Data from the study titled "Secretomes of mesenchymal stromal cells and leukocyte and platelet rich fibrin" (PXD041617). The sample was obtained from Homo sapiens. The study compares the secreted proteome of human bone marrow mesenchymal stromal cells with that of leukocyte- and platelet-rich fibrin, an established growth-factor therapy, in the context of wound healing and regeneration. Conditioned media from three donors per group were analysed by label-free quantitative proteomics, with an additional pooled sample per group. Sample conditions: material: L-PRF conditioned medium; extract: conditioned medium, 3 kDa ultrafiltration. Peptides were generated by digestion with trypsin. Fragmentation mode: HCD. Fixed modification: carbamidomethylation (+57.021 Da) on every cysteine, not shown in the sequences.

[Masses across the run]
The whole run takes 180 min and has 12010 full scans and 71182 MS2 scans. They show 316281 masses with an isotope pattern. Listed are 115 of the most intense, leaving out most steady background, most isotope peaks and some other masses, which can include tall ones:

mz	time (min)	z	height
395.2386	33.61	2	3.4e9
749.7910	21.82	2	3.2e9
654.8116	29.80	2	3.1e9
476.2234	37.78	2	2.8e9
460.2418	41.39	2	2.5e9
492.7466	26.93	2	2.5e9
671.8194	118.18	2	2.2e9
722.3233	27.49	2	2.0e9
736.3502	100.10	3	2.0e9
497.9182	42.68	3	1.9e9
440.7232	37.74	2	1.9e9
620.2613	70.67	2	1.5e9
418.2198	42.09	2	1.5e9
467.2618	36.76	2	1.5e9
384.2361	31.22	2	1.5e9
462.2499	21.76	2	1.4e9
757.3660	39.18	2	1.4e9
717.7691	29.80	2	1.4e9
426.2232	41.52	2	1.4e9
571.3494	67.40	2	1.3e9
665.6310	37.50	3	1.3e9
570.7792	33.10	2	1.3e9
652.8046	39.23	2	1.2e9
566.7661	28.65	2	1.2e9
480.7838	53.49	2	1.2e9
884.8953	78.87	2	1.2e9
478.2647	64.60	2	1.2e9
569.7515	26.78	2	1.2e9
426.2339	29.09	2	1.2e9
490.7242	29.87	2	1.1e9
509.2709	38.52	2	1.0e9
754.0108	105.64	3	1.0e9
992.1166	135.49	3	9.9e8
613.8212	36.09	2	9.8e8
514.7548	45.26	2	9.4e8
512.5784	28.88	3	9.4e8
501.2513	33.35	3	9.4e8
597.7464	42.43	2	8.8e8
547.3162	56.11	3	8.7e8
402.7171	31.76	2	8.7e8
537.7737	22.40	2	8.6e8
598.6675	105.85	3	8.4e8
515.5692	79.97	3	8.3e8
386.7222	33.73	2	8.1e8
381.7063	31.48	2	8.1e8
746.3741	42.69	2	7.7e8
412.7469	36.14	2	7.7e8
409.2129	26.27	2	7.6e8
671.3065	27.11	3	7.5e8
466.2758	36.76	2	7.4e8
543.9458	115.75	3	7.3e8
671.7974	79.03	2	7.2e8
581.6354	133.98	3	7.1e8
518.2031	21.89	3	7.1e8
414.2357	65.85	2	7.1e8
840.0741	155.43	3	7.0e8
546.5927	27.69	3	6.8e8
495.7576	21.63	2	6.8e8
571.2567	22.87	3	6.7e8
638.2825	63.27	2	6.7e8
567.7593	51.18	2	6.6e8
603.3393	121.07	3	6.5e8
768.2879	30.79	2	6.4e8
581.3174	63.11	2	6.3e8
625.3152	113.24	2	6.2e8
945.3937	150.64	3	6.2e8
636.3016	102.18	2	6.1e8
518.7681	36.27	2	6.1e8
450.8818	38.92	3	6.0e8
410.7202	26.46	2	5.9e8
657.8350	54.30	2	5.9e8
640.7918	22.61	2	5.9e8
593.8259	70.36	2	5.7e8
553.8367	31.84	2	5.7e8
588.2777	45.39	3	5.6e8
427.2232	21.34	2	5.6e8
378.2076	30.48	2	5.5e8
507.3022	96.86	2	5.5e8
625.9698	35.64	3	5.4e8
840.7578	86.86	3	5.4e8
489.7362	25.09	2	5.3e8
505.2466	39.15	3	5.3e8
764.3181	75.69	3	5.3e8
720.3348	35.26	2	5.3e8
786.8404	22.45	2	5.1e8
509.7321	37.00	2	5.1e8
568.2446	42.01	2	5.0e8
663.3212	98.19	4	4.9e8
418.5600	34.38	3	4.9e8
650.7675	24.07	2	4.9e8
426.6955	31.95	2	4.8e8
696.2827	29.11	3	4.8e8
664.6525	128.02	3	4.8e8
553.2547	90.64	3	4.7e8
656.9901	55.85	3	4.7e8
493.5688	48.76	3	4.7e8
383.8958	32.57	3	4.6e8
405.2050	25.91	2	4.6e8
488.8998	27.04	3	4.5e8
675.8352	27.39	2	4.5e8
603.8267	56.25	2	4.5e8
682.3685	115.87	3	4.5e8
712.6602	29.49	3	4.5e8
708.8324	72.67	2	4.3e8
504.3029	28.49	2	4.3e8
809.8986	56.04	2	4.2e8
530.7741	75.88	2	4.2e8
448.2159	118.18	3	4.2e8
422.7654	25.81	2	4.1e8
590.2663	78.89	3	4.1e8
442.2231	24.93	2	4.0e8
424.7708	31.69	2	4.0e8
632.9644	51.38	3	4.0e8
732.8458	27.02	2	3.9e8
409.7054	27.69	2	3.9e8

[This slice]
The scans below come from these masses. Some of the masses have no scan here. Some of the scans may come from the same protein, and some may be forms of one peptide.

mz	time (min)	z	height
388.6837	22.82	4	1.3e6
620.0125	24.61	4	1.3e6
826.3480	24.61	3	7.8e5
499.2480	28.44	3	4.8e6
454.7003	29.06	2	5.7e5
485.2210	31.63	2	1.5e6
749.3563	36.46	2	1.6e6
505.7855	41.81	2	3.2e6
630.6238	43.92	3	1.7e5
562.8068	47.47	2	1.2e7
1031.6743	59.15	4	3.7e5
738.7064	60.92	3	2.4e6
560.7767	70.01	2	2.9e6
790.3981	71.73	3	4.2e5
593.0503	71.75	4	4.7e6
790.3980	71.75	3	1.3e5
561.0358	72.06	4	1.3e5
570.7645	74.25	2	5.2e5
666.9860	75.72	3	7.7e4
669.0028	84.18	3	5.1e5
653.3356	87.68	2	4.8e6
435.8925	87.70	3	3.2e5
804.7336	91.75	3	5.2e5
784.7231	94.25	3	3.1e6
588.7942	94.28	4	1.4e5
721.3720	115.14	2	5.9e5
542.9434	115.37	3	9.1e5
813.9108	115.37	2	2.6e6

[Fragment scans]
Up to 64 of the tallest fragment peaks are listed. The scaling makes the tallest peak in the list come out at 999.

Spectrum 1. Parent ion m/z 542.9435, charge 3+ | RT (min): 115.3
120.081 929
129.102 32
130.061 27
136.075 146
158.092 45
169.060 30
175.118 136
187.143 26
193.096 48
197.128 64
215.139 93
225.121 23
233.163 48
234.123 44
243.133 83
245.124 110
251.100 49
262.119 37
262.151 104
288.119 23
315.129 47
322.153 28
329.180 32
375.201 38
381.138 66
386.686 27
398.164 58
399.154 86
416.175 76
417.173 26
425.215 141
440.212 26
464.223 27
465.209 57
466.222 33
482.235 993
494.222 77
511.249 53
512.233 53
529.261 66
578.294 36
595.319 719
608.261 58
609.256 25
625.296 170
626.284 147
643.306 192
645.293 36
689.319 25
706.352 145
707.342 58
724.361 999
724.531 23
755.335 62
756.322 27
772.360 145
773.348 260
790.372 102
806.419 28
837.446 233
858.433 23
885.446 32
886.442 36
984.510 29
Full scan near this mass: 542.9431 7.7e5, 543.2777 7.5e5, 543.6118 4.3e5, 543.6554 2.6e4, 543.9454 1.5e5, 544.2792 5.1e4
Potential peptides: {"QGETLNFLEIGYSR": "99%"}
From: Extracellular matrix protein 1 (ECM1, Q16610)
Fragment assignments:
- y6, 724.361
- y4, 482.235
- Imm-F, 120.081
- y5, 595.319
- b7-NH3, 773.348
- y7, 837.446
- b6, 643.306
- b6-H2O, 625.296
- Imm-Y, 136.075
- y6-H2O, 706.352
- b7-H2O, 772.360
- y3, 425.215
- y1, 175.118
- y2-NH3, 245.124
- y2, 262.151
- b7, 790.372
- int. TL, 215.139
- b4-NH3, 399.154
- int. LE, 243.133
- b4, 416.175
- b5, 529.261
- int. TL-H2O, 197.128
- b4-H2O, 398.164
- y4-NH3, 465.209
- b5-H2O, 511.249
- b5-NH3, 512.233
- int. YS, 251.100
- b3, 315.129
- a2, 158.092
- int. NF-CO, 234.123
- int. LNF, 375.201
- int. NF, 262.119
- y5-NH3, 578.294
- b8-H2O 13C, 886.442
- b8-H2O, 885.446
- int. TLN, 329.180
- b2-NH3, 169.060
- y8, 984.510
- y4-H2O, 464.223
- int. TL-CO, 187.143
- int. GET, 288.119
- int. LE-H2O, 225.121

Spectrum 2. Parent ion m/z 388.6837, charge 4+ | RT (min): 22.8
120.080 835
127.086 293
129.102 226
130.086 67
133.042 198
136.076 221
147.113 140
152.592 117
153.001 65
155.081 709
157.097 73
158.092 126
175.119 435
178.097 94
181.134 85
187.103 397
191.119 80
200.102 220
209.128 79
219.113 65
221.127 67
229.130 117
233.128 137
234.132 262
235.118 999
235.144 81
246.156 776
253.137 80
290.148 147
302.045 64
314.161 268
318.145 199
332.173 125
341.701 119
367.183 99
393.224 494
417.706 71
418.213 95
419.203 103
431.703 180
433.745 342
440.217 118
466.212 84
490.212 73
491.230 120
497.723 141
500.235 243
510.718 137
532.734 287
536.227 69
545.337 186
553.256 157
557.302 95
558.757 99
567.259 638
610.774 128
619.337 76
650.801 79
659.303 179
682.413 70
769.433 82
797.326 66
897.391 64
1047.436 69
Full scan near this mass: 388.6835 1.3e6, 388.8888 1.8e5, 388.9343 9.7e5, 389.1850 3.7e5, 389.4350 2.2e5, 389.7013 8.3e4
Potential peptides: {"HPPSPT(-h2o)RDECFAR": "75%", "HPPSPTRD(-h2o)ECFAR": "10%"}
Too few site-determining ions to place the modification firmly.
From: Extracellular matrix protein 1 (ECM1, Q16610), if the peptide is right
Fragment assignments for the first candidate:
- b2, 235.118
- Imm-F, 120.080
- y2, 246.156
- y9++, 567.259
- y3, 393.224
- y1, 175.119
- b3-H2O, 314.161
- b9++, 500.235
- Imm-C(cam), 133.042
- y11++, 659.303
- y4, 553.256
- y10++, 610.774
- y1-NH3, 158.092
- b3, 332.173
- b9-H2O++, 491.230
- y2-NH3, 229.130
- b4, 419.203
- int. FA-CO, 191.119
- y4-NH3, 536.227
- y6, 797.326
- int. FA, 219.113

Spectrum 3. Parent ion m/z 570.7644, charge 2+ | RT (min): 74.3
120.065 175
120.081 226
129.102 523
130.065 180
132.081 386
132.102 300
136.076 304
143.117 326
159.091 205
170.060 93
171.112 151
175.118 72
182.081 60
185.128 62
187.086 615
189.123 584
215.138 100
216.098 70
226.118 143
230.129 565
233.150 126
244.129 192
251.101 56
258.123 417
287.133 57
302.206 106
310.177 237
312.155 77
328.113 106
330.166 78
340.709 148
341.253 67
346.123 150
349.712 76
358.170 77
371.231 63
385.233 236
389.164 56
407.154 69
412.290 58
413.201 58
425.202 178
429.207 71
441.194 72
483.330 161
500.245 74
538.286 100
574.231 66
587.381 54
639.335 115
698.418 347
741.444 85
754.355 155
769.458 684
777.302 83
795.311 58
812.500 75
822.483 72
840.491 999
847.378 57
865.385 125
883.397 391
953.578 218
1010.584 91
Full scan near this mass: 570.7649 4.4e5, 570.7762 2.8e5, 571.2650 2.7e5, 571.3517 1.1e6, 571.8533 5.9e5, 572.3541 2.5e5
Potential peptides: {"AWEDTLDKY": "99%"}
From: Extracellular matrix protein 1 (ECM1, Q16610)
Fragment assignments:
- a2, 230.129
- b2, 258.123
- y7, 883.397
- Imm-Y, 136.076
- y2, 310.177
- Imm-W, 159.091
- y3, 425.202
- y6, 754.355
- int. EDT, 346.123
- y7-H2O, 865.385
- y5, 639.335
- int. EDT-H2O, 328.113
- y4, 538.286
- int. DTL, 330.166
- int. DTL-H2O, 312.155
- y1, 182.081

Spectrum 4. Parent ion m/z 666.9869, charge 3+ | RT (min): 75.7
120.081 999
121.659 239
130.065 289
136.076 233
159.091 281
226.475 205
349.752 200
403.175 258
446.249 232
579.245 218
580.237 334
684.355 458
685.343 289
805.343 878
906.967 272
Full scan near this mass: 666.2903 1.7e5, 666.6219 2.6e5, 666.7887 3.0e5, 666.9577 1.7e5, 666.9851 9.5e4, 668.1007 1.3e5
Potential peptides: {"QHVVYGPWNLPQSSYSH": "60%"}
From: Extracellular matrix protein 1 (ECM1, Q16610), if the peptide is right
Fragment assignments:
- y7, 805.343
- b6, 684.355
- y5, 580.237
- Imm-W, 159.091
- y7++, 403.175
- Imm-Y, 136.076
- b4-H2O, 446.249

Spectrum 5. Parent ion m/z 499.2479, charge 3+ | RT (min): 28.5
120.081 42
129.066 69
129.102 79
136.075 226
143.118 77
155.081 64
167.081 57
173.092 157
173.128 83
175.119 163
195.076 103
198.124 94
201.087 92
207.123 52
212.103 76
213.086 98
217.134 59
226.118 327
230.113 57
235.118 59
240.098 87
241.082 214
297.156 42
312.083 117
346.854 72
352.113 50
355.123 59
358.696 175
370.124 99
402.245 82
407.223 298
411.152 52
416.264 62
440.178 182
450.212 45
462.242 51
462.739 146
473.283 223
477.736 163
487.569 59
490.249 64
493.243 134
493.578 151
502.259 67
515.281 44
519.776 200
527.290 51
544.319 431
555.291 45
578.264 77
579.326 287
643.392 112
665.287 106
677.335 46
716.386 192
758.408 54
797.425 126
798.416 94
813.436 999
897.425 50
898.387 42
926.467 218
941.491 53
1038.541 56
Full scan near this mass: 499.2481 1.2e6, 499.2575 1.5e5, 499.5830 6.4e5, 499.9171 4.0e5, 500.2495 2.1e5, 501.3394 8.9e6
Potential peptides: {"QEEAPQPHYQLR": "99%"}
From: Extracellular matrix protein 1 (ECM1, Q16610)
Fragment assignments:
- y6, 813.436
- int. PQ, 226.118
- y6++, 407.223
- y4, 579.326
- Imm-Y, 136.075
- b2-NH3, 241.082
- y8++, 519.776
- y5, 716.386
- b4-H2O, 440.178
- y5++, 358.696
- y1, 175.119
- int. EA-CO, 173.092
- precursor-NH3+++, 493.578
- y7-NH3++, 462.739
- precursor-H2O+++, 493.243
- b6-H2O, 665.287
- b3-NH3, 370.124
- int. PQ-CO, 198.124
- int. EA, 201.087
- b2-H2O, 240.098
- y3, 416.264
- int. PH, 235.118
- a2, 230.113
- y8, 1038.541
- y7, 941.491
- int. PH-CO, 207.123
- b8-H2O++, 450.212
- y9++, 555.291
- int. APQ, 297.156

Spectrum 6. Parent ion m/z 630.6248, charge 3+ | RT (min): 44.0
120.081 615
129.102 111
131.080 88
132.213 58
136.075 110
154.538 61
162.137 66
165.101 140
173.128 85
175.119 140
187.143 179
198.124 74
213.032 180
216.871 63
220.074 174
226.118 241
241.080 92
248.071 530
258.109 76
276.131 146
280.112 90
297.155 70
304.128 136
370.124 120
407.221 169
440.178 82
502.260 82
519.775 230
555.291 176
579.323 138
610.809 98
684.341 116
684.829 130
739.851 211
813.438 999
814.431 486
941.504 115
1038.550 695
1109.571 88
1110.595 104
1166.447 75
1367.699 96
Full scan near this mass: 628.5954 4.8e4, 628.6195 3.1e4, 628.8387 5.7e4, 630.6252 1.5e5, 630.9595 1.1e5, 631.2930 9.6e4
Relative to scan 5, this peptide measures about 394.13 Da heavier. Recurring here: scan 5's y1, y4, y6, y6++, y7, y8, y8++ and y9++.
Potential peptides: {"SCFQEEAPQPHYQLR": "99%"}
From: Extracellular matrix protein 1 (ECM1, Q16610)
Fragment assignments:
- y6, 813.438
- y8, 1038.550
- Imm-F, 120.081
- b2, 248.071
- int. PQ, 226.118
- y8++, 519.775
- y12-NH3++, 739.851
- y9++, 555.291
- a2, 220.074
- y6++, 407.221
- int. FQ, 276.131
- y1, 175.119
- y4, 579.323
- y11++, 684.341
- y7, 941.504
- Imm-Y, 136.075
- y10-H2O++, 610.809
- y9, 1109.571
- int. QE, 258.109
- int. PQ-CO, 198.124
- int. APQ, 297.155

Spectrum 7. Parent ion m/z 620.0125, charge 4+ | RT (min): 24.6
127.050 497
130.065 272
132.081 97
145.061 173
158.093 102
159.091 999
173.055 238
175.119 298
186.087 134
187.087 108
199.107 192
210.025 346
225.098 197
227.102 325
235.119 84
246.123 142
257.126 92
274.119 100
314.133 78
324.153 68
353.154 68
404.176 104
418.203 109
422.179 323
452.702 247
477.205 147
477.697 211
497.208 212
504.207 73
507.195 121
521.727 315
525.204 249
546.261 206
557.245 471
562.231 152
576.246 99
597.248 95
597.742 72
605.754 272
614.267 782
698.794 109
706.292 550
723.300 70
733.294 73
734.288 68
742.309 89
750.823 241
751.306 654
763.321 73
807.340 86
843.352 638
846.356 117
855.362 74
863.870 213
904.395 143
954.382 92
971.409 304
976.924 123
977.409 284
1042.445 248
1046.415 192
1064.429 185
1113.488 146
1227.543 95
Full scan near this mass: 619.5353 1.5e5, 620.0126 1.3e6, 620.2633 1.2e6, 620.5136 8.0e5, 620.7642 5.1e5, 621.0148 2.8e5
Potential peptides: {"GDQSHPEPESWNAAQHCQQDR": "99%"}
From: Extracellular matrix protein 1 (ECM1, Q16610)
Fragment assignments:
- Imm-W, 159.091
- y10++, 614.267
- b7, 751.306
- y6, 843.352
- y5, 706.292
- y9++, 557.245
- int. PE, 227.102
- y6++, 422.179
- y8++, 521.727
- y7, 971.409
- y1, 175.119
- y10-NH3++, 605.754
- b5, 525.204
- y8, 1042.445
- y12++, 750.823
- b2, 173.055
- y14++, 863.870
- a5, 497.208
- y7-NH3++, 477.697
- y4, 546.261
- int. SH, 225.098
- b10-H2O, 1046.415
- int. PE-CO, 199.107
- b10, 1064.429
- a2, 145.061
- y7-H2O++, 477.205
- y9, 1113.488
- int. SW-CO, 246.123
- int. NA, 186.087
- y16++, 976.924
- b5-H2O, 507.195
- y11-NH3++, 698.794
- y3, 418.203
- y1-NH3, 158.093
- int. SW, 274.119
- y14+++, 576.246
- y7-NH3, 954.382
- int. QQ, 257.126
- y12-NH3++, 742.309
- y20+++, 807.340
- int. HP, 235.119
- int. PES, 314.133
- y14-NH3++, 855.362
- b7-H2O, 733.294
- a7, 723.300
- int. PEP, 324.153
- int. QSH, 353.154

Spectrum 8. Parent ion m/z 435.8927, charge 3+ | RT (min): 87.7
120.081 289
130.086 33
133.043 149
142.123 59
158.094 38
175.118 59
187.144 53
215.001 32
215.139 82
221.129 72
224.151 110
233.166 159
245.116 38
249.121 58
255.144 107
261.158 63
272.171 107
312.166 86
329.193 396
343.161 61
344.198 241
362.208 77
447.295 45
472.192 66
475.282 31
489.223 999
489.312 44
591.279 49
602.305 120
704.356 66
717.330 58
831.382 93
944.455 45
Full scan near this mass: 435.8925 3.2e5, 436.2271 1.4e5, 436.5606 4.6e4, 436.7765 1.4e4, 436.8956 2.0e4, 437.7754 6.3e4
Potential peptides: {"LTFINDLCGPR": "99%"}
From: Extracellular matrix protein 1 (ECM1, Q16610)
Fragment assignments:
- y4, 489.223
- y3, 329.193
- Imm-F, 120.081
- b3-H2O, 344.198
- int. FI-CO, 233.166
- Imm-C(cam), 133.043
- y5, 602.305
- y2, 272.171
- y2-NH3, 255.144
- y7, 831.382
- y3-NH3, 312.166
- b2, 215.139
- b3, 362.208
- int. TF-CO, 221.129
- b6, 704.356
- y4-NH3, 472.192
- int. FI, 261.158
- int. IND, 343.161
- y1, 175.118
- y6, 717.330
- int. TF, 249.121
- a2, 187.144
- a4, 447.295
- y8, 944.455
- y1-NH3, 158.094
- y4++, 245.116
- b4, 475.282

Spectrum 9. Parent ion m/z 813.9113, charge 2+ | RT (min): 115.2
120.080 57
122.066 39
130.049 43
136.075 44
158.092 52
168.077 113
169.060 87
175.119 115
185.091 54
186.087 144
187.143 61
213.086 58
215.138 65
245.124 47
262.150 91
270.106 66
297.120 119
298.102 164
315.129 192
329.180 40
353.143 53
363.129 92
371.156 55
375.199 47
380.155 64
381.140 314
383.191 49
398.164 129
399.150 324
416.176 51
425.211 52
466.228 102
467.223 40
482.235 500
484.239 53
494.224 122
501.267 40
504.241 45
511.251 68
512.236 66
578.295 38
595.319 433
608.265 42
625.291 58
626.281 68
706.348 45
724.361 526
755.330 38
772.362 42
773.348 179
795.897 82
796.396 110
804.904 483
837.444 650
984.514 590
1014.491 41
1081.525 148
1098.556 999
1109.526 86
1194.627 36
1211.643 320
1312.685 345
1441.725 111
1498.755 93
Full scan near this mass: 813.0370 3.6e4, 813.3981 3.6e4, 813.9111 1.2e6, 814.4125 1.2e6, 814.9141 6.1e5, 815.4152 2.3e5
The same neutral mass as scan 1, at another charge and at about the same time. The peaks in common include that scan's y1, y2, y3, y4, y5, y6, y7 and y8.
Potential peptides: {"QGETLNFLEIGYSR": "99%"}
From: Extracellular matrix protein 1 (ECM1, Q16610)
Fragment assignments:
- y9, 1098.556
- y7, 837.444
- y8, 984.514
- y6, 724.361
- y4, 482.235
- precursor-H2O++, 804.904
- y5, 595.319
- y11, 1312.685
- b4-NH3, 399.150
- y10, 1211.643
- b3, 315.129
- b7-NH3, 773.348
- b3-NH3, 298.102
- y9-NH3, 1081.525
- b2, 186.087
- b4-H2O, 398.164
- b3-H2O, 297.120
- y1, 175.119
- b2-H2O, 168.077
- y12, 1441.725
- y13, 1498.755
- y2, 262.150
- b2-NH3, 169.060
- b5-H2O, 511.251
- b6-NH3, 626.281
- b5-NH3, 512.236
- int. TL, 215.138
- int. TL-CO, 187.143
- b6-H2O, 625.291
- Imm-F, 120.080
- y3, 425.211
- a2, 158.092
- b4, 416.176
- int. LNF, 375.199
- y2-NH3, 245.124
- y6-H2O, 706.348
- int. NFLE, 504.241
- Imm-Y, 136.075
- b7-H2O, 772.362
- b9-H2O, 1014.491
- int. TLN, 329.180
- y5-NH3, 578.295

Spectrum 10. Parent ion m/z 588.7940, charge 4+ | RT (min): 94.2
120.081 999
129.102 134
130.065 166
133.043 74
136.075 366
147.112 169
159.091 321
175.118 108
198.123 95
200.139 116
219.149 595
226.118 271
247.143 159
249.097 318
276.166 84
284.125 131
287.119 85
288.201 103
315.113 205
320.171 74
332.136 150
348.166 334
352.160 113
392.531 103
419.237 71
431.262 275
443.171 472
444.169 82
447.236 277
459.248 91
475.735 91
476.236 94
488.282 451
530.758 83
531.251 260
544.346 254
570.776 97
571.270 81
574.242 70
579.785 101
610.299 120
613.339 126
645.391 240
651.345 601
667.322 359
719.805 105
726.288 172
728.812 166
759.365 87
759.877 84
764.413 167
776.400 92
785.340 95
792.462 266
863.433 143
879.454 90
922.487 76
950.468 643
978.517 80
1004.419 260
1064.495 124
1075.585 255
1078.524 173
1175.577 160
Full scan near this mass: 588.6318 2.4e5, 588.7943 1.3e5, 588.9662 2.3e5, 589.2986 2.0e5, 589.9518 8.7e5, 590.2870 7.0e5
Potential peptides: {"(pyro)-QHVVYGPWNLPQSSYSHLTR": "99%"}
From: Extracellular matrix protein 1 (ECM1, Q16610)
Fragment assignments:
- Imm-Y, 136.075
- b6, 667.322
- b3, 348.166
- Imm-W, 159.091
- b2, 249.097
- b4, 447.236
- y9-NH3++, 531.251
- y9, 1078.524
- y10, 1175.577
- y7, 863.433
- y5, 613.339
- b9, 1064.495
- b5, 610.299
- y1, 175.118
- y10+++, 392.531
- y10-NH3++, 579.785
- b8++ 13C, 476.236
- y6, 776.400
- b8++, 475.735
- y6-NH3, 759.365
- y2, 276.166
- y9-H2O++, 530.758
- a3, 320.171
- a4, 419.237

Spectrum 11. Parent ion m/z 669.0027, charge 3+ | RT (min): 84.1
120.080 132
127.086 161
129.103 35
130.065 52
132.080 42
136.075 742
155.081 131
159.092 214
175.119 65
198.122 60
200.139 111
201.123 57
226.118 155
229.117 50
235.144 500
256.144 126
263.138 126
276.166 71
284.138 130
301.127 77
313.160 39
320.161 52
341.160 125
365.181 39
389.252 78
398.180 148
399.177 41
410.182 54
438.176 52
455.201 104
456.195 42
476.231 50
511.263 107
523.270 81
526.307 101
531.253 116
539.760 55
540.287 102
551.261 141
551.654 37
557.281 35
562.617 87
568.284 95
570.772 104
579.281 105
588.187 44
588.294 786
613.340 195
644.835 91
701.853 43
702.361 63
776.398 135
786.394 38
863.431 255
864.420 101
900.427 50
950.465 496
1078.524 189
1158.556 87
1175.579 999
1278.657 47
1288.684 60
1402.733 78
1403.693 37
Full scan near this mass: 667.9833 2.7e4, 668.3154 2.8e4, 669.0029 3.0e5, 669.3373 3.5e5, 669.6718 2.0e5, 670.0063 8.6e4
Against scan 10, this peptide measures about 347.16 Da lighter. Shared peaks include scan 10's y1, y2, y5, y6, y7, y9 and y10. Moved by the same mass: scan 10's b5 to 263.138 (b2 here), b6 to 320.161 (b3 here).
Potential peptides: {"VYGPWNLPQSSYSHLTR": "99%"}
From: Extracellular matrix protein 1 (ECM1, Q16610)
Fragment assignments:
- y10, 1175.579
- y10++, 588.294
- Imm-Y, 136.075
- a2, 235.144
- y8, 950.465
- y7, 863.431
- Imm-W, 159.092
- y5, 613.340
- y9, 1078.524
- int. GP-CO, 127.086
- int. PQ, 226.118
- int. PWN, 398.180
- y6, 776.398
- int. GP, 155.081
- int. PW, 284.138
- int. PW-CO, 256.144
- b2, 263.138
- int. GPW, 341.160
- y9-NH3++, 531.253
- int. PWNL, 511.263
- y10-H2O++, 579.281
- int. GPWN, 455.201
- y4, 526.307
- y11++, 644.835
- y10-NH3, 1158.556
- y14+++, 562.617
- y3, 389.252
- int. WN, 301.127
- y2, 276.166
- y1, 175.119
- y12++ 13C, 702.361
- int. PQ-CO, 198.122
- y9++, 539.760
- b3, 320.161
- y12++, 701.853
- y13-NH3++, 786.394

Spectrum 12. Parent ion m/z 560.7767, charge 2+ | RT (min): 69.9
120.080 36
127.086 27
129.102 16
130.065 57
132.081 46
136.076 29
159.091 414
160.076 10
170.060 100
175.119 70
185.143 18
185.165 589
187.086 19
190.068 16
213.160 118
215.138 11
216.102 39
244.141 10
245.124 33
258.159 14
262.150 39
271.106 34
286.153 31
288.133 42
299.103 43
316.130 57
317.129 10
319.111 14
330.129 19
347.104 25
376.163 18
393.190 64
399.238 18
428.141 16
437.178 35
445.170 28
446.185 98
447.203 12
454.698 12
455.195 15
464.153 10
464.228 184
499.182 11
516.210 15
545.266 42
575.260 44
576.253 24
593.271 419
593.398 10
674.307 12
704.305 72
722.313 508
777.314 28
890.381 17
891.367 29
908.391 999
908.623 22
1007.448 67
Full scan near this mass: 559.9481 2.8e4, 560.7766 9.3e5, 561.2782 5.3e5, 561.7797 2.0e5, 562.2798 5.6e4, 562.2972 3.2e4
Potential peptides: {"LVWEEAMSR": "99%"}
From: Extracellular matrix protein 1 (ECM1, Q16610)
Fragment assignments:
- y7, 908.391
- a2, 185.165
- y6, 722.313
- y5, 593.271
- Imm-W, 159.091
- y4, 464.228
- b2, 213.160
- y7-NH3++, 446.185
- y6-H2O, 704.305
- y1, 175.119
- y3, 393.190
- int. WE, 316.130
- y5-H2O, 575.260
- y5-H2O++, 288.133
- y2, 262.150
- y2-NH3, 245.124
- int. VW, 286.153
- y7-NH3, 891.367
- int. WEE, 445.170
- int. EEA, 330.129
- y3-NH3, 376.163
- b3, 399.238
- y7-H2O, 890.381
- int. WEEA, 516.210
- int. VW-CO, 258.159
- y7++, 454.698
- y4-NH3, 447.203
- y2-H2O, 244.141

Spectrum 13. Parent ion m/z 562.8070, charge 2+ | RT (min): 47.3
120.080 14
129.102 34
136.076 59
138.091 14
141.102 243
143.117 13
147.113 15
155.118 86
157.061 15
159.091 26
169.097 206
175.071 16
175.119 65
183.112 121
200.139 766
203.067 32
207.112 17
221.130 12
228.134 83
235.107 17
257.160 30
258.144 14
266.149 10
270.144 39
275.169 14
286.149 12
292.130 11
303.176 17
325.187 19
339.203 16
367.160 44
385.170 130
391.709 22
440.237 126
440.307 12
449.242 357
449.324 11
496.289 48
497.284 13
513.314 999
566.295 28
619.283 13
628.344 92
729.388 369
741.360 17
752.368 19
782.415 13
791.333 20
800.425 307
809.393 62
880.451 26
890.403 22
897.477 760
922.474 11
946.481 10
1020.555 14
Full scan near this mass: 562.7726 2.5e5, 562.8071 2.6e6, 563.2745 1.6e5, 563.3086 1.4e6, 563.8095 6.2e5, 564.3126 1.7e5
Potential peptides: {"NLPATDPLQR": "99%"}
From: Extracellular matrix protein 1 (ECM1, Q16610)
Fragment assignments:
- y4, 513.314
- a2, 200.139
- y8, 897.477
- y6, 729.388
- y8++, 449.242
- y7, 800.425
- int. PA-CO, 141.102
- int. PA, 169.097
- int. PATD, 385.170
- y8-H2O++, 440.237
- y5, 628.344
- b2, 228.134
- y1, 175.119
- y4-NH3, 496.289
- int. PAT, 270.144
- y8-NH3, 880.451
- y7-H2O++, 391.709
- b3, 325.187
- y2, 303.176
- int. PLQ, 339.203
- y7-H2O, 782.415
- y2-NH3, 286.149

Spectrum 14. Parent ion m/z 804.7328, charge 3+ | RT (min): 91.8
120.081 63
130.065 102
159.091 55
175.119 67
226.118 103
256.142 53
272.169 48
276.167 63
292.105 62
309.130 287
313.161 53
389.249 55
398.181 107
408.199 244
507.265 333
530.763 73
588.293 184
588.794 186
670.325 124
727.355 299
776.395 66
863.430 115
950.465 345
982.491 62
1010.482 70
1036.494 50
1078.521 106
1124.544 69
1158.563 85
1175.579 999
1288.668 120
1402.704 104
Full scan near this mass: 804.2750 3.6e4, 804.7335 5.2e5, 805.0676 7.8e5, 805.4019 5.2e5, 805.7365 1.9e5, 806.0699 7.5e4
Relative to scan 10, the neutral mass is about 60.03 Da heavier. Recurring here: scan 10's y1, y2, y6, y7, y9 and y10. Shifted by that mass: that scan's b2 to 309.130, b3 to 408.199, b4 to 507.265, b5 to 670.325, b6 to 727.355.
Potential peptides: {"(carb)-QHVVYGPWNLPQSSYSHLTR": "90%"}
From: Extracellular matrix protein 1 (ECM1, Q16610)
Fragment assignments:
- y10, 1175.579
- y8, 950.465
- b4, 507.265
- b6, 727.355
- b2, 309.130
- b3, 408.199
- y10++ 13C, 588.794
- y10++, 588.293
- b5, 670.325
- y11, 1288.668
- y7, 863.430
- int. PWN, 398.181
- y9, 1078.521
- y12, 1402.704
- int. PQ, 226.118
- y10-NH3, 1158.563
- y9-H2O++, 530.763
- b8, 1010.482
- y1, 175.119
- y6, 776.395
- y2, 276.167
- a8, 982.491
- b2-NH3, 292.105
- Imm-W, 159.091
- y3, 389.249

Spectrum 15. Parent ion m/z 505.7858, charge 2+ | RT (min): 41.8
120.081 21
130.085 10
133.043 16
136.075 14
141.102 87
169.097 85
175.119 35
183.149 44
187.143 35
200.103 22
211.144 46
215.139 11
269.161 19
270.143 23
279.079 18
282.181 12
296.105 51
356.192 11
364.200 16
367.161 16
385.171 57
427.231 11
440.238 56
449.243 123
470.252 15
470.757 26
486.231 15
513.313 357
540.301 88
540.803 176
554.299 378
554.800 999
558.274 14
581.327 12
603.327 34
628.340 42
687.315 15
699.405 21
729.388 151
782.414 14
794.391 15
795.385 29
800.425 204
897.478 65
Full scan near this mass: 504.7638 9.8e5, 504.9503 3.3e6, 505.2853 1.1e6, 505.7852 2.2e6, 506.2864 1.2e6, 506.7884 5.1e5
Compared with scan 13, this peptide measures about 114.04 Da lighter. Recurring here: scan 13's y1, y4, y5, y6, y7, y8 and y8++. Shifted by that mass: that scan's b3 to 211.144 (b2 here).
Potential peptides: {"LPATDPLQR": "99%"}
From: Extracellular matrix protein 1 (ECM1, Q16610)
Fragment assignments:
- y4, 513.313
- y7, 800.425
- y6, 729.388
- y8++, 449.243
- y8, 897.478
- int. PATD, 385.171
- y8-H2O++, 440.238
- b2, 211.144
- a2, 183.149
- y5, 628.340
- y1, 175.119
- int. PAT, 270.143
- y7-H2O, 782.414
- b3, 282.181
- y6-H2O++, 356.192

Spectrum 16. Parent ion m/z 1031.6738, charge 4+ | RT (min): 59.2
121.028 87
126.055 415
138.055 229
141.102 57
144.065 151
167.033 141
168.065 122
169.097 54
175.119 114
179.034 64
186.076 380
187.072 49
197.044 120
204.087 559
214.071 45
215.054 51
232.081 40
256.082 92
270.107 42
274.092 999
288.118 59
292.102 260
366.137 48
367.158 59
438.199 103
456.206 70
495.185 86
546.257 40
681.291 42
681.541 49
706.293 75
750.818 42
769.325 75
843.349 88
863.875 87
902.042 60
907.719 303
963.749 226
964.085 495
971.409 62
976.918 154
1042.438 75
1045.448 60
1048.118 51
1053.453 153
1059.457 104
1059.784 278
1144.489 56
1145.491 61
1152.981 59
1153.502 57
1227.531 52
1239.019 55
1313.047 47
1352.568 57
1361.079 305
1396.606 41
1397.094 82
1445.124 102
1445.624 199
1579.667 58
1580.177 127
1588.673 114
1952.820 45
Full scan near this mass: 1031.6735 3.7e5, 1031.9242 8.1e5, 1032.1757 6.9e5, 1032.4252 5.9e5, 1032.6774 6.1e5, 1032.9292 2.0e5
Potential peptides: {"EGTPAPFGDQSHPEPESWNAAQHCQQDR with O-linked sugar of composition HexNAc1Hex1NeuAc2 (+947.323 Da); the site is not settled": "90%"}
From: Extracellular matrix protein 1 (ECM1, Q16610)
Fragment assignments:
- NeuAc-H2O oxonium, 274.092
- HexNAc oxonium, 204.087
- y25+++ 13C, 964.085
- HexNAc-H2O oxonium, 186.076
- y23++, 1361.079
- y23+++, 907.719
- NeuAc oxonium, 292.102
- HexNAc fragment oxonium, 138.055
- y25+++, 963.749
- y25++ 13C, 1445.624
- y16++, 976.918
- HexNAc fragment oxonium, 144.065
- HexNAc-2H2O oxonium, 168.065
- y1, 175.119
- Y0++, 1588.673
- b20-NH3++, 1059.457
- b5-H2O, 438.199
- y25++, 1445.124
- y6, 843.349
- y14++, 863.875
- y8, 1042.438
- y5, 706.293
- b5, 456.206
- y7, 971.409
- y17++, 1045.448
- y19++, 1152.981
- b3, 288.118
- b4-H2O, 367.158
- y23-NH3++, 1352.568
- int. PA-CO, 141.102
- y19-NH3++, 1144.489
- y21++, 1239.019
- int. PA, 169.097
- y10, 1227.531
- b2, 187.072
- HexHexNAc oxonium, 366.137
- y16, 1952.820
- y12++, 750.818
- b3-H2O, 270.107
- y24++, 1396.606
- y4, 546.257

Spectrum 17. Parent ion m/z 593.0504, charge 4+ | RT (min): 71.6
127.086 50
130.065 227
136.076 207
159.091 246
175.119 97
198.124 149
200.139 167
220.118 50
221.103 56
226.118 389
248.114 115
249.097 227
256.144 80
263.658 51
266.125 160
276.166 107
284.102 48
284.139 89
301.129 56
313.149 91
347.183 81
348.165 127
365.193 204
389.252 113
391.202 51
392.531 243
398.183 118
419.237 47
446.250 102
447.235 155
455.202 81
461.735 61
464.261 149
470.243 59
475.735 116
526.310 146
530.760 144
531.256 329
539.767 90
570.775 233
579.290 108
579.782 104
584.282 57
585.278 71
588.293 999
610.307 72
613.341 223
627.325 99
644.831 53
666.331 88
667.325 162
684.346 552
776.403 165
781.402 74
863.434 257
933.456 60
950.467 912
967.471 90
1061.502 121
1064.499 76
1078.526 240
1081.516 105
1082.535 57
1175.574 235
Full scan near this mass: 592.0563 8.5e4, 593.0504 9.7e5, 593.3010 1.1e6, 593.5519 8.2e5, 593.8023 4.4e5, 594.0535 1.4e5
Compared with scan 10, this peptide measures about 17.03 Da heavier. The peaks in common include scan 10's y1, y2, y5, y6, y7, y9, y10 and y10+++. Moved by the same mass: that scan's b2 to 266.125, b3 to 365.193, b4 to 464.261, b5 to 627.325, b6 to 684.346.
Potential peptides: {"QHVVYGPWNLPQSSYSHLTR": "99%"}
From: Extracellular matrix protein 1 (ECM1, Q16610)
Fragment assignments:
- y10++, 588.293
- y8, 950.467
- b6, 684.346
- int. PQ, 226.118
- y9-NH3++, 531.256
- y7, 863.434
- Imm-W, 159.091
- y10+++, 392.531
- y9, 1078.526
- y10, 1175.574
- b2-NH3, 249.097
- y5, 613.341
- Imm-Y, 136.076
- b3, 365.193
- y6, 776.403
- b6-NH3, 667.325
- b2, 266.125
- b4-NH3, 447.235
- b4, 464.261
- int. PQ-CO, 198.124
- y4, 526.310
- y9-H2O++, 530.760
- b3-NH3, 348.165
- y9-NH3, 1061.502
- int. PWN, 398.183
- y8++, 475.735
- b2-H2O, 248.114
- y3, 389.252
- y10-H2O++, 579.290
- y2, 276.166
- b9, 1081.516
- y10-NH3++, 579.782
- b4-H2O, 446.250
- b5, 627.325
- y1, 175.119
- int. PQS, 313.149
- b8, 967.471
- y9++, 539.767
- int. PW, 284.139
- b6-H2O, 666.331
- int. GPWN, 455.202
- b3-H2O, 347.183
- int. PW-CO, 256.144
- b9-NH3, 1064.499
- b7, 781.402
- int. WN, 301.129
- y11++, 644.831
- b7++, 391.202
- y4++, 263.658

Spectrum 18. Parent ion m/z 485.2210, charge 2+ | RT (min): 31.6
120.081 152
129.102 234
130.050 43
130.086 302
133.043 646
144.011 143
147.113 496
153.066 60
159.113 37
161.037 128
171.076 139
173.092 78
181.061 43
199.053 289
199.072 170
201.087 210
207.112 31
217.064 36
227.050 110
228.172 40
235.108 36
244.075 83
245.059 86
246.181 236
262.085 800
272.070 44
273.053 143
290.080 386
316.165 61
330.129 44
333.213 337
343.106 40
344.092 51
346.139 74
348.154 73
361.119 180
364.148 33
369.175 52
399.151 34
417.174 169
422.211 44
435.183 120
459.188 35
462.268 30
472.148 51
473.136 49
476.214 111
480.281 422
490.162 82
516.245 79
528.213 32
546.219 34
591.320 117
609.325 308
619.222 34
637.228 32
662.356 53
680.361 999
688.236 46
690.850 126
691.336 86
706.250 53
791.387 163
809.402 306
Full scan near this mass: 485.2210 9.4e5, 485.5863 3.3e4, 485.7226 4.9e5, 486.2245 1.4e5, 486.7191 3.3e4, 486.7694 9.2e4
Potential peptides: {"CEAEFSVK": "99%"}
From: Extracellular matrix protein 1 (ECM1, Q16610)
Fragment assignments:
- y6, 680.361
- a2, 262.085
- a1, 133.043
- y1, 147.113
- y4, 480.281
- b2, 290.080
- y3, 333.213
- y5, 609.325
- y7, 809.402
- y1-NH3, 130.086
- y2, 246.181
- y1-H2O, 129.102
- int. EA, 201.087
- b3, 361.119
- y7-H2O, 791.387
- Imm-F, 120.081
- precursor-H2O++, 476.214
- b4, 490.162
- int. EA-CO, 173.092
- int. EFS-H2O, 346.139
- int. AEF, 348.154
- y6-H2O, 662.356
- b6-H2O, 706.250
- b4-H2O, 472.148
- int. EAE, 330.129
- b2-H2O, 272.070
- y2-H2O, 228.172
- b3-H2O, 343.106
- int. FS, 235.108
- b5-H2O, 619.222
- int. EFS, 364.148
- b5, 637.228
- int. FS-CO, 207.112
- y4-H2O, 462.268

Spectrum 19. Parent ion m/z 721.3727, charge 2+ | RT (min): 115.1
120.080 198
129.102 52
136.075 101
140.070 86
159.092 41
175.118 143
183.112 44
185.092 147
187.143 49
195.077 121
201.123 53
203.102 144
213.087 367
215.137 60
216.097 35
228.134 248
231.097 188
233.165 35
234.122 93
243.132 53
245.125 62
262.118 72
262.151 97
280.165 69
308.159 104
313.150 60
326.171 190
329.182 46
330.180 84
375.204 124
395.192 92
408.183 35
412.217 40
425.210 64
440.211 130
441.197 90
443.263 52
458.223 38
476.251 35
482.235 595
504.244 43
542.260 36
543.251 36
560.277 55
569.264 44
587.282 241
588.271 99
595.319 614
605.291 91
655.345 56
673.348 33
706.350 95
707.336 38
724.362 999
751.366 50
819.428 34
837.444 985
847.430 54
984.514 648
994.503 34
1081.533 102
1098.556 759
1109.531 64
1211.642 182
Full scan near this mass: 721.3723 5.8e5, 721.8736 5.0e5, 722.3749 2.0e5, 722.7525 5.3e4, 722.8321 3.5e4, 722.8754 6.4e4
Relative to scan 9, the neutral mass is about 185.08 Da lighter. The peaks in common include that scan's y3, y4, y5, y6, y7, y8, y9 and y10. Moved by the same mass: that scan's b4 to 231.097 (b2 here).
Potential peptides: {"ETLNFLEIGYSR": "99%"}
From: Extracellular matrix protein 1 (ECM1, Q16610)
Fragment assignments:
- y6, 724.362
- y7, 837.444
- y9, 1098.556
- y8, 984.514
- y5, 595.319
- y4, 482.235
- b2-H2O, 213.087
- int. LN, 228.134
- b5-H2O, 587.282
- Imm-F, 120.080
- b3-H2O, 326.171
- b2, 231.097
- y10, 1211.642
- a2, 203.102
- y1, 175.118
- b4-H2O, 440.211
- int. LNF, 375.204
- y9-NH3, 1081.533
- Imm-Y, 136.075
- b5-NH3, 588.271
- y2, 262.151
- y6-H2O, 706.350
- int. NF-CO, 234.122
- b5, 605.291
- b4-NH3, 441.197
- int. NF, 262.118
- y3, 425.210
- y2-NH3, 245.125
- int. TL, 215.137
- int. LE, 243.132
- int. TL-CO, 187.143
- int. TLN, 329.182
- int. NFLE, 504.244
- b4, 458.223
- y6-NH3, 707.336
- int. TLNF, 476.251
- y3-NH3, 408.183
- y7-H2O, 819.428

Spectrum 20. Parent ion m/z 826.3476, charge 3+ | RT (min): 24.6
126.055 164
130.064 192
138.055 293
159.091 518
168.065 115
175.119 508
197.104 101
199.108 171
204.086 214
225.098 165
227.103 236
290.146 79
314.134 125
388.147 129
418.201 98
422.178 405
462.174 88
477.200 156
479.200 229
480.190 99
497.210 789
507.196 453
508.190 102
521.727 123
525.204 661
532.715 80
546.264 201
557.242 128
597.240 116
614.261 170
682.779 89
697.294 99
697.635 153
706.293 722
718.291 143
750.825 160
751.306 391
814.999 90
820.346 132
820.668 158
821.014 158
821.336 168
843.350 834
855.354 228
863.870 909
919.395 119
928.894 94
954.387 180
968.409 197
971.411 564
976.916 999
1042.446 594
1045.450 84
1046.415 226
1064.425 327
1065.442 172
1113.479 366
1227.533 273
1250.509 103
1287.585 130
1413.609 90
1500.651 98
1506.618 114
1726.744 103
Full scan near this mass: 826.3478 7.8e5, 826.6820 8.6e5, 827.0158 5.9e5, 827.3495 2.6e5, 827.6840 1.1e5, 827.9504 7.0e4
Same neutral mass as scan 7, in a different charge state and at about the same time. Recurring here: that scan's y8, y8++, y9, y9++, y10++, y12++, y14++ and y16++.
Potential peptides: {"GDQSHPEPESWNAAQHCQQDR": "99%"}
From: Extracellular matrix protein 1 (ECM1, Q16610)
Fragment assignments:
- y16++, 976.916
- y14++, 863.870
- y6, 843.350
- a5, 497.210
- y5, 706.293
- b5, 525.204
- y8, 1042.446
- y7, 971.411
- Imm-W, 159.091
- y1, 175.119
- b5-H2O, 507.196
- y6++, 422.178
- b7, 751.306
- y9, 1113.479
- b10, 1064.425
- y10, 1227.533
- int. PE, 227.103
- y14-NH3++, 855.354
- b10-H2O, 1046.415
- y4, 546.264
- y16-NH3++, 968.409
- y7-NH3, 954.387
- int. PE-CO, 199.108
- y10++, 614.261
- int. SH, 225.098
- y12++, 750.825
- precursor-NH3+++, 820.668
- y7-H2O++, 477.200
- b13++, 718.291
- precursor-H2O+++, 820.346
- b4, 388.147
- y9++, 557.242
- int. PES, 314.134
- y8++, 521.727
- y15-H2O++, 919.395
- b14, 1506.618
- b11, 1250.509
- y14, 1726.744
- int. SH-CO, 197.104
- b9-H2O++, 480.190
- y3, 418.201
- y12, 1500.651
- y11, 1413.609
- b12++, 682.779
- y17++, 1045.450
- b10++, 532.715
- y2, 290.146

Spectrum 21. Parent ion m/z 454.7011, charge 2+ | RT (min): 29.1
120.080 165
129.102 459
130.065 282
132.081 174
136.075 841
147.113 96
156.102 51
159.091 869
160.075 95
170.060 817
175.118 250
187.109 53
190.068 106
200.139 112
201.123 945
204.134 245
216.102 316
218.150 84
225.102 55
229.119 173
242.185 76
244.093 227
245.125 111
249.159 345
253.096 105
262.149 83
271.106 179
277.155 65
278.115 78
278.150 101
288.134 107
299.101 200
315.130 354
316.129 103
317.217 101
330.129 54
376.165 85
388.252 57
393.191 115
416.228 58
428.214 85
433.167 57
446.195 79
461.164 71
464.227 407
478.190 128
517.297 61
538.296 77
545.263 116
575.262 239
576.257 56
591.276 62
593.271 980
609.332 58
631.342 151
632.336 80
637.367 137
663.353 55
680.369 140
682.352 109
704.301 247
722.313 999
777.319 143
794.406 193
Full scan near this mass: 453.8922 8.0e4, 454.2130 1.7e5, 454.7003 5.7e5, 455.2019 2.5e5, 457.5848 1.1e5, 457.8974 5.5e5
Against scan 12, the neutral mass is about 212.15 Da lighter. Shared peaks include that scan's y1, y2, y3, y4, y5 and y6.
Potential peptides: {"WEEAMSR": "99%"}
From: Extracellular matrix protein 1 (ECM1, Q16610)
Fragment assignments:
- y6, 722.313
- y5, 593.271
- Imm-W, 159.091
- y4, 464.227
- y1, 175.118
- y6-H2O, 704.301
- y5-H2O, 575.262
- y3, 393.191
- y2-NH3, 245.125
- a2, 288.134
- b2, 316.129
- y3-NH3, 376.165
- y2, 262.149
- int. EEA, 330.129

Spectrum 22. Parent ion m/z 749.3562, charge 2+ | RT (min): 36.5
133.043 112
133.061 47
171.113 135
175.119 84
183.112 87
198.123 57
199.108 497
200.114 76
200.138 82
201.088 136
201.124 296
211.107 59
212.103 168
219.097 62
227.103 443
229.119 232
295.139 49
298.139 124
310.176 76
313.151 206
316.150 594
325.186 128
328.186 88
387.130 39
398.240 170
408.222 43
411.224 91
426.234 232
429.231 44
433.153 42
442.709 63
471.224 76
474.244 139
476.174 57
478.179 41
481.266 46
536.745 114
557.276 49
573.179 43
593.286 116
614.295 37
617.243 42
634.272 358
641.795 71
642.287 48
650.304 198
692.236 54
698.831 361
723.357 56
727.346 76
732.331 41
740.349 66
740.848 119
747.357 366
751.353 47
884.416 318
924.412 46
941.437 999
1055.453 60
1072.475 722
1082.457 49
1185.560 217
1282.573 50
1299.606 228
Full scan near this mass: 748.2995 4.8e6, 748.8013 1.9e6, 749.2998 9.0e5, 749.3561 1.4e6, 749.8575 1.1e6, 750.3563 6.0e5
Potential peptides: {"TPNLMGHLCGNQR": "99%"}
From: Extracellular matrix protein 1 (ECM1, Q16610)
Fragment assignments:
- y8, 941.437
- y9, 1072.475
- b2, 199.108
- y6, 747.357
- y12++, 698.831
- y5, 634.272
- y7, 884.416
- b4, 426.234
- y11, 1299.606
- y10, 1185.560
- b3, 313.151
- y11++, 650.304
- a4, 398.240
- int. PN, 212.103
- y4, 474.244
- a2, 171.113
- int. PNL, 325.186
- precursor-NH3++, 740.848
- y10++, 593.286
- y9++, 536.745
- Imm-C(cam), 133.043
- y1, 175.119
- y8++, 471.224
- y11-NH3++, 641.795
- precursor-H2O++, 740.349
- y7++, 442.709
- y9-NH3, 1055.453
- a7, 723.357
- y11-NH3, 1282.573
- b5, 557.276
- b3-H2O, 295.139
- b7, 751.353
- y8-NH3, 924.412
- b4-H2O, 408.222
- y5-NH3, 617.243
- b6, 614.295

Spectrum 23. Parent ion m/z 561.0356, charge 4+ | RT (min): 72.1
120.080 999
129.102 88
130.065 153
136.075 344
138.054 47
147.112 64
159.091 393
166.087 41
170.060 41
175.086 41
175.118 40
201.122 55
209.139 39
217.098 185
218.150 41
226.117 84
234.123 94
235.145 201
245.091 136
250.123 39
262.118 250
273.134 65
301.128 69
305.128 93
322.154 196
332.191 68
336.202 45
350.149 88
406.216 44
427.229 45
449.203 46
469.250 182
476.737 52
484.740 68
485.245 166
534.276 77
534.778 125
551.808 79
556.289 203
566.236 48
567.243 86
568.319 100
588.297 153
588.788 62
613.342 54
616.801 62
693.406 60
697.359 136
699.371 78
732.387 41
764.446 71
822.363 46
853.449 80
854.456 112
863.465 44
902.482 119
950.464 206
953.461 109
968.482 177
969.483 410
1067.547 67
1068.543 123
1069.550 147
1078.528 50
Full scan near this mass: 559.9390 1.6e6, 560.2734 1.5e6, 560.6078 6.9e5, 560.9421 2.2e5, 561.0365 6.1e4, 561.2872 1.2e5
Against scan 17, the neutral mass is about 128.06 Da lighter. Shared peaks include that scan's y1, y5, y8, y9 and y10++. Shifted by that mass: scan 17's b4 to 336.202 (b3 here), b6 to 556.289 (b5 here), b9 to 953.461 (b8 here).
Potential peptides: {"HVVYGPWNLPQSSYSHLTR": "90%"}
From: Extracellular matrix protein 1 (ECM1, Q16610)
Fragment assignments:
- Imm-W, 159.091
- Imm-Y, 136.075
- y8, 950.464
- b5, 556.289
- y10++, 588.297
- b8, 953.461
- y5, 613.342
- y9, 1078.528
- b3, 336.202
- y1, 175.118
- a2, 209.139

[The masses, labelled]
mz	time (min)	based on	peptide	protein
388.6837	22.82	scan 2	HPPSPT(-h2o)RDECFAR (uncertain)	ECM1, if the peptide is right
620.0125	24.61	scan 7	GDQSHPEPESWNAAQHCQQDR	ECM1
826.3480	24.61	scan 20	GDQSHPEPESWNAAQHCQQDR	ECM1
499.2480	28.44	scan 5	QEEAPQPHYQLR	ECM1
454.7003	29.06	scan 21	WEEAMSR	ECM1
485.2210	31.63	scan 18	CEAEFSVK	ECM1
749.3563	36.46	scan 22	TPNLMGHLCGNQR	ECM1
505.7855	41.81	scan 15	LPATDPLQR	ECM1
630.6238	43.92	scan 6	SCFQEEAPQPHYQLR	ECM1
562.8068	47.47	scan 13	NLPATDPLQR	ECM1
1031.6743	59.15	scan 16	EGTPAPFGDQSHPEPESWNAAQHCQQDR with O-linked sugar of composition HexNAc1Hex1NeuAc2 (+947.323 Da); the site is not settled	ECM1
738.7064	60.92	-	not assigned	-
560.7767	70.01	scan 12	LVWEEAMSR	ECM1
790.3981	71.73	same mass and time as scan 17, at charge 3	QHVVYGPWNLPQSSYSHLTR	ECM1
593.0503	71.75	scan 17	QHVVYGPWNLPQSSYSHLTR	ECM1
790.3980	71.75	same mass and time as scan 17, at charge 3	QHVVYGPWNLPQSSYSHLTR	ECM1
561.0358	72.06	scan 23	HVVYGPWNLPQSSYSHLTR	ECM1
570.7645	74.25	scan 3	AWEDTLDKY	ECM1
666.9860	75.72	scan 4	QHVVYGPWNLPQSSYSH (uncertain)	ECM1, if the peptide is right
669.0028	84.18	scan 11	VYGPWNLPQSSYSHLTR	ECM1
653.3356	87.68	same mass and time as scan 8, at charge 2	LTFINDLCGPR	ECM1
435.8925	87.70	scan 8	LTFINDLCGPR	ECM1
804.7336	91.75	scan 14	(carb)-QHVVYGPWNLPQSSYSHLTR	ECM1
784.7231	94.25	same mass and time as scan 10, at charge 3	(pyro)-QHVVYGPWNLPQSSYSHLTR	ECM1
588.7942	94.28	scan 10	(pyro)-QHVVYGPWNLPQSSYSHLTR	ECM1
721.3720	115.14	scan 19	ETLNFLEIGYSR	ECM1
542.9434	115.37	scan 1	QGETLNFLEIGYSR	ECM1
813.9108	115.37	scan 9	QGETLNFLEIGYSR	ECM1

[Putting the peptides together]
- Scans 1, 3, 5, 6, 7, 8, 9, 10, 11, 12, 13, 14, 15, 16, 17, 18, 19, 20, 21, 22 and 23: 17 peptides of Extracellular matrix protein 1 (ECM1, Q16610). These scans cover residues 128-155, 186-219, 235-243, 245-252, 268-282, 324-333, 361-369, 418-430 and 466-476 of its 540 residues. Scans 2 and 4 may belong here too.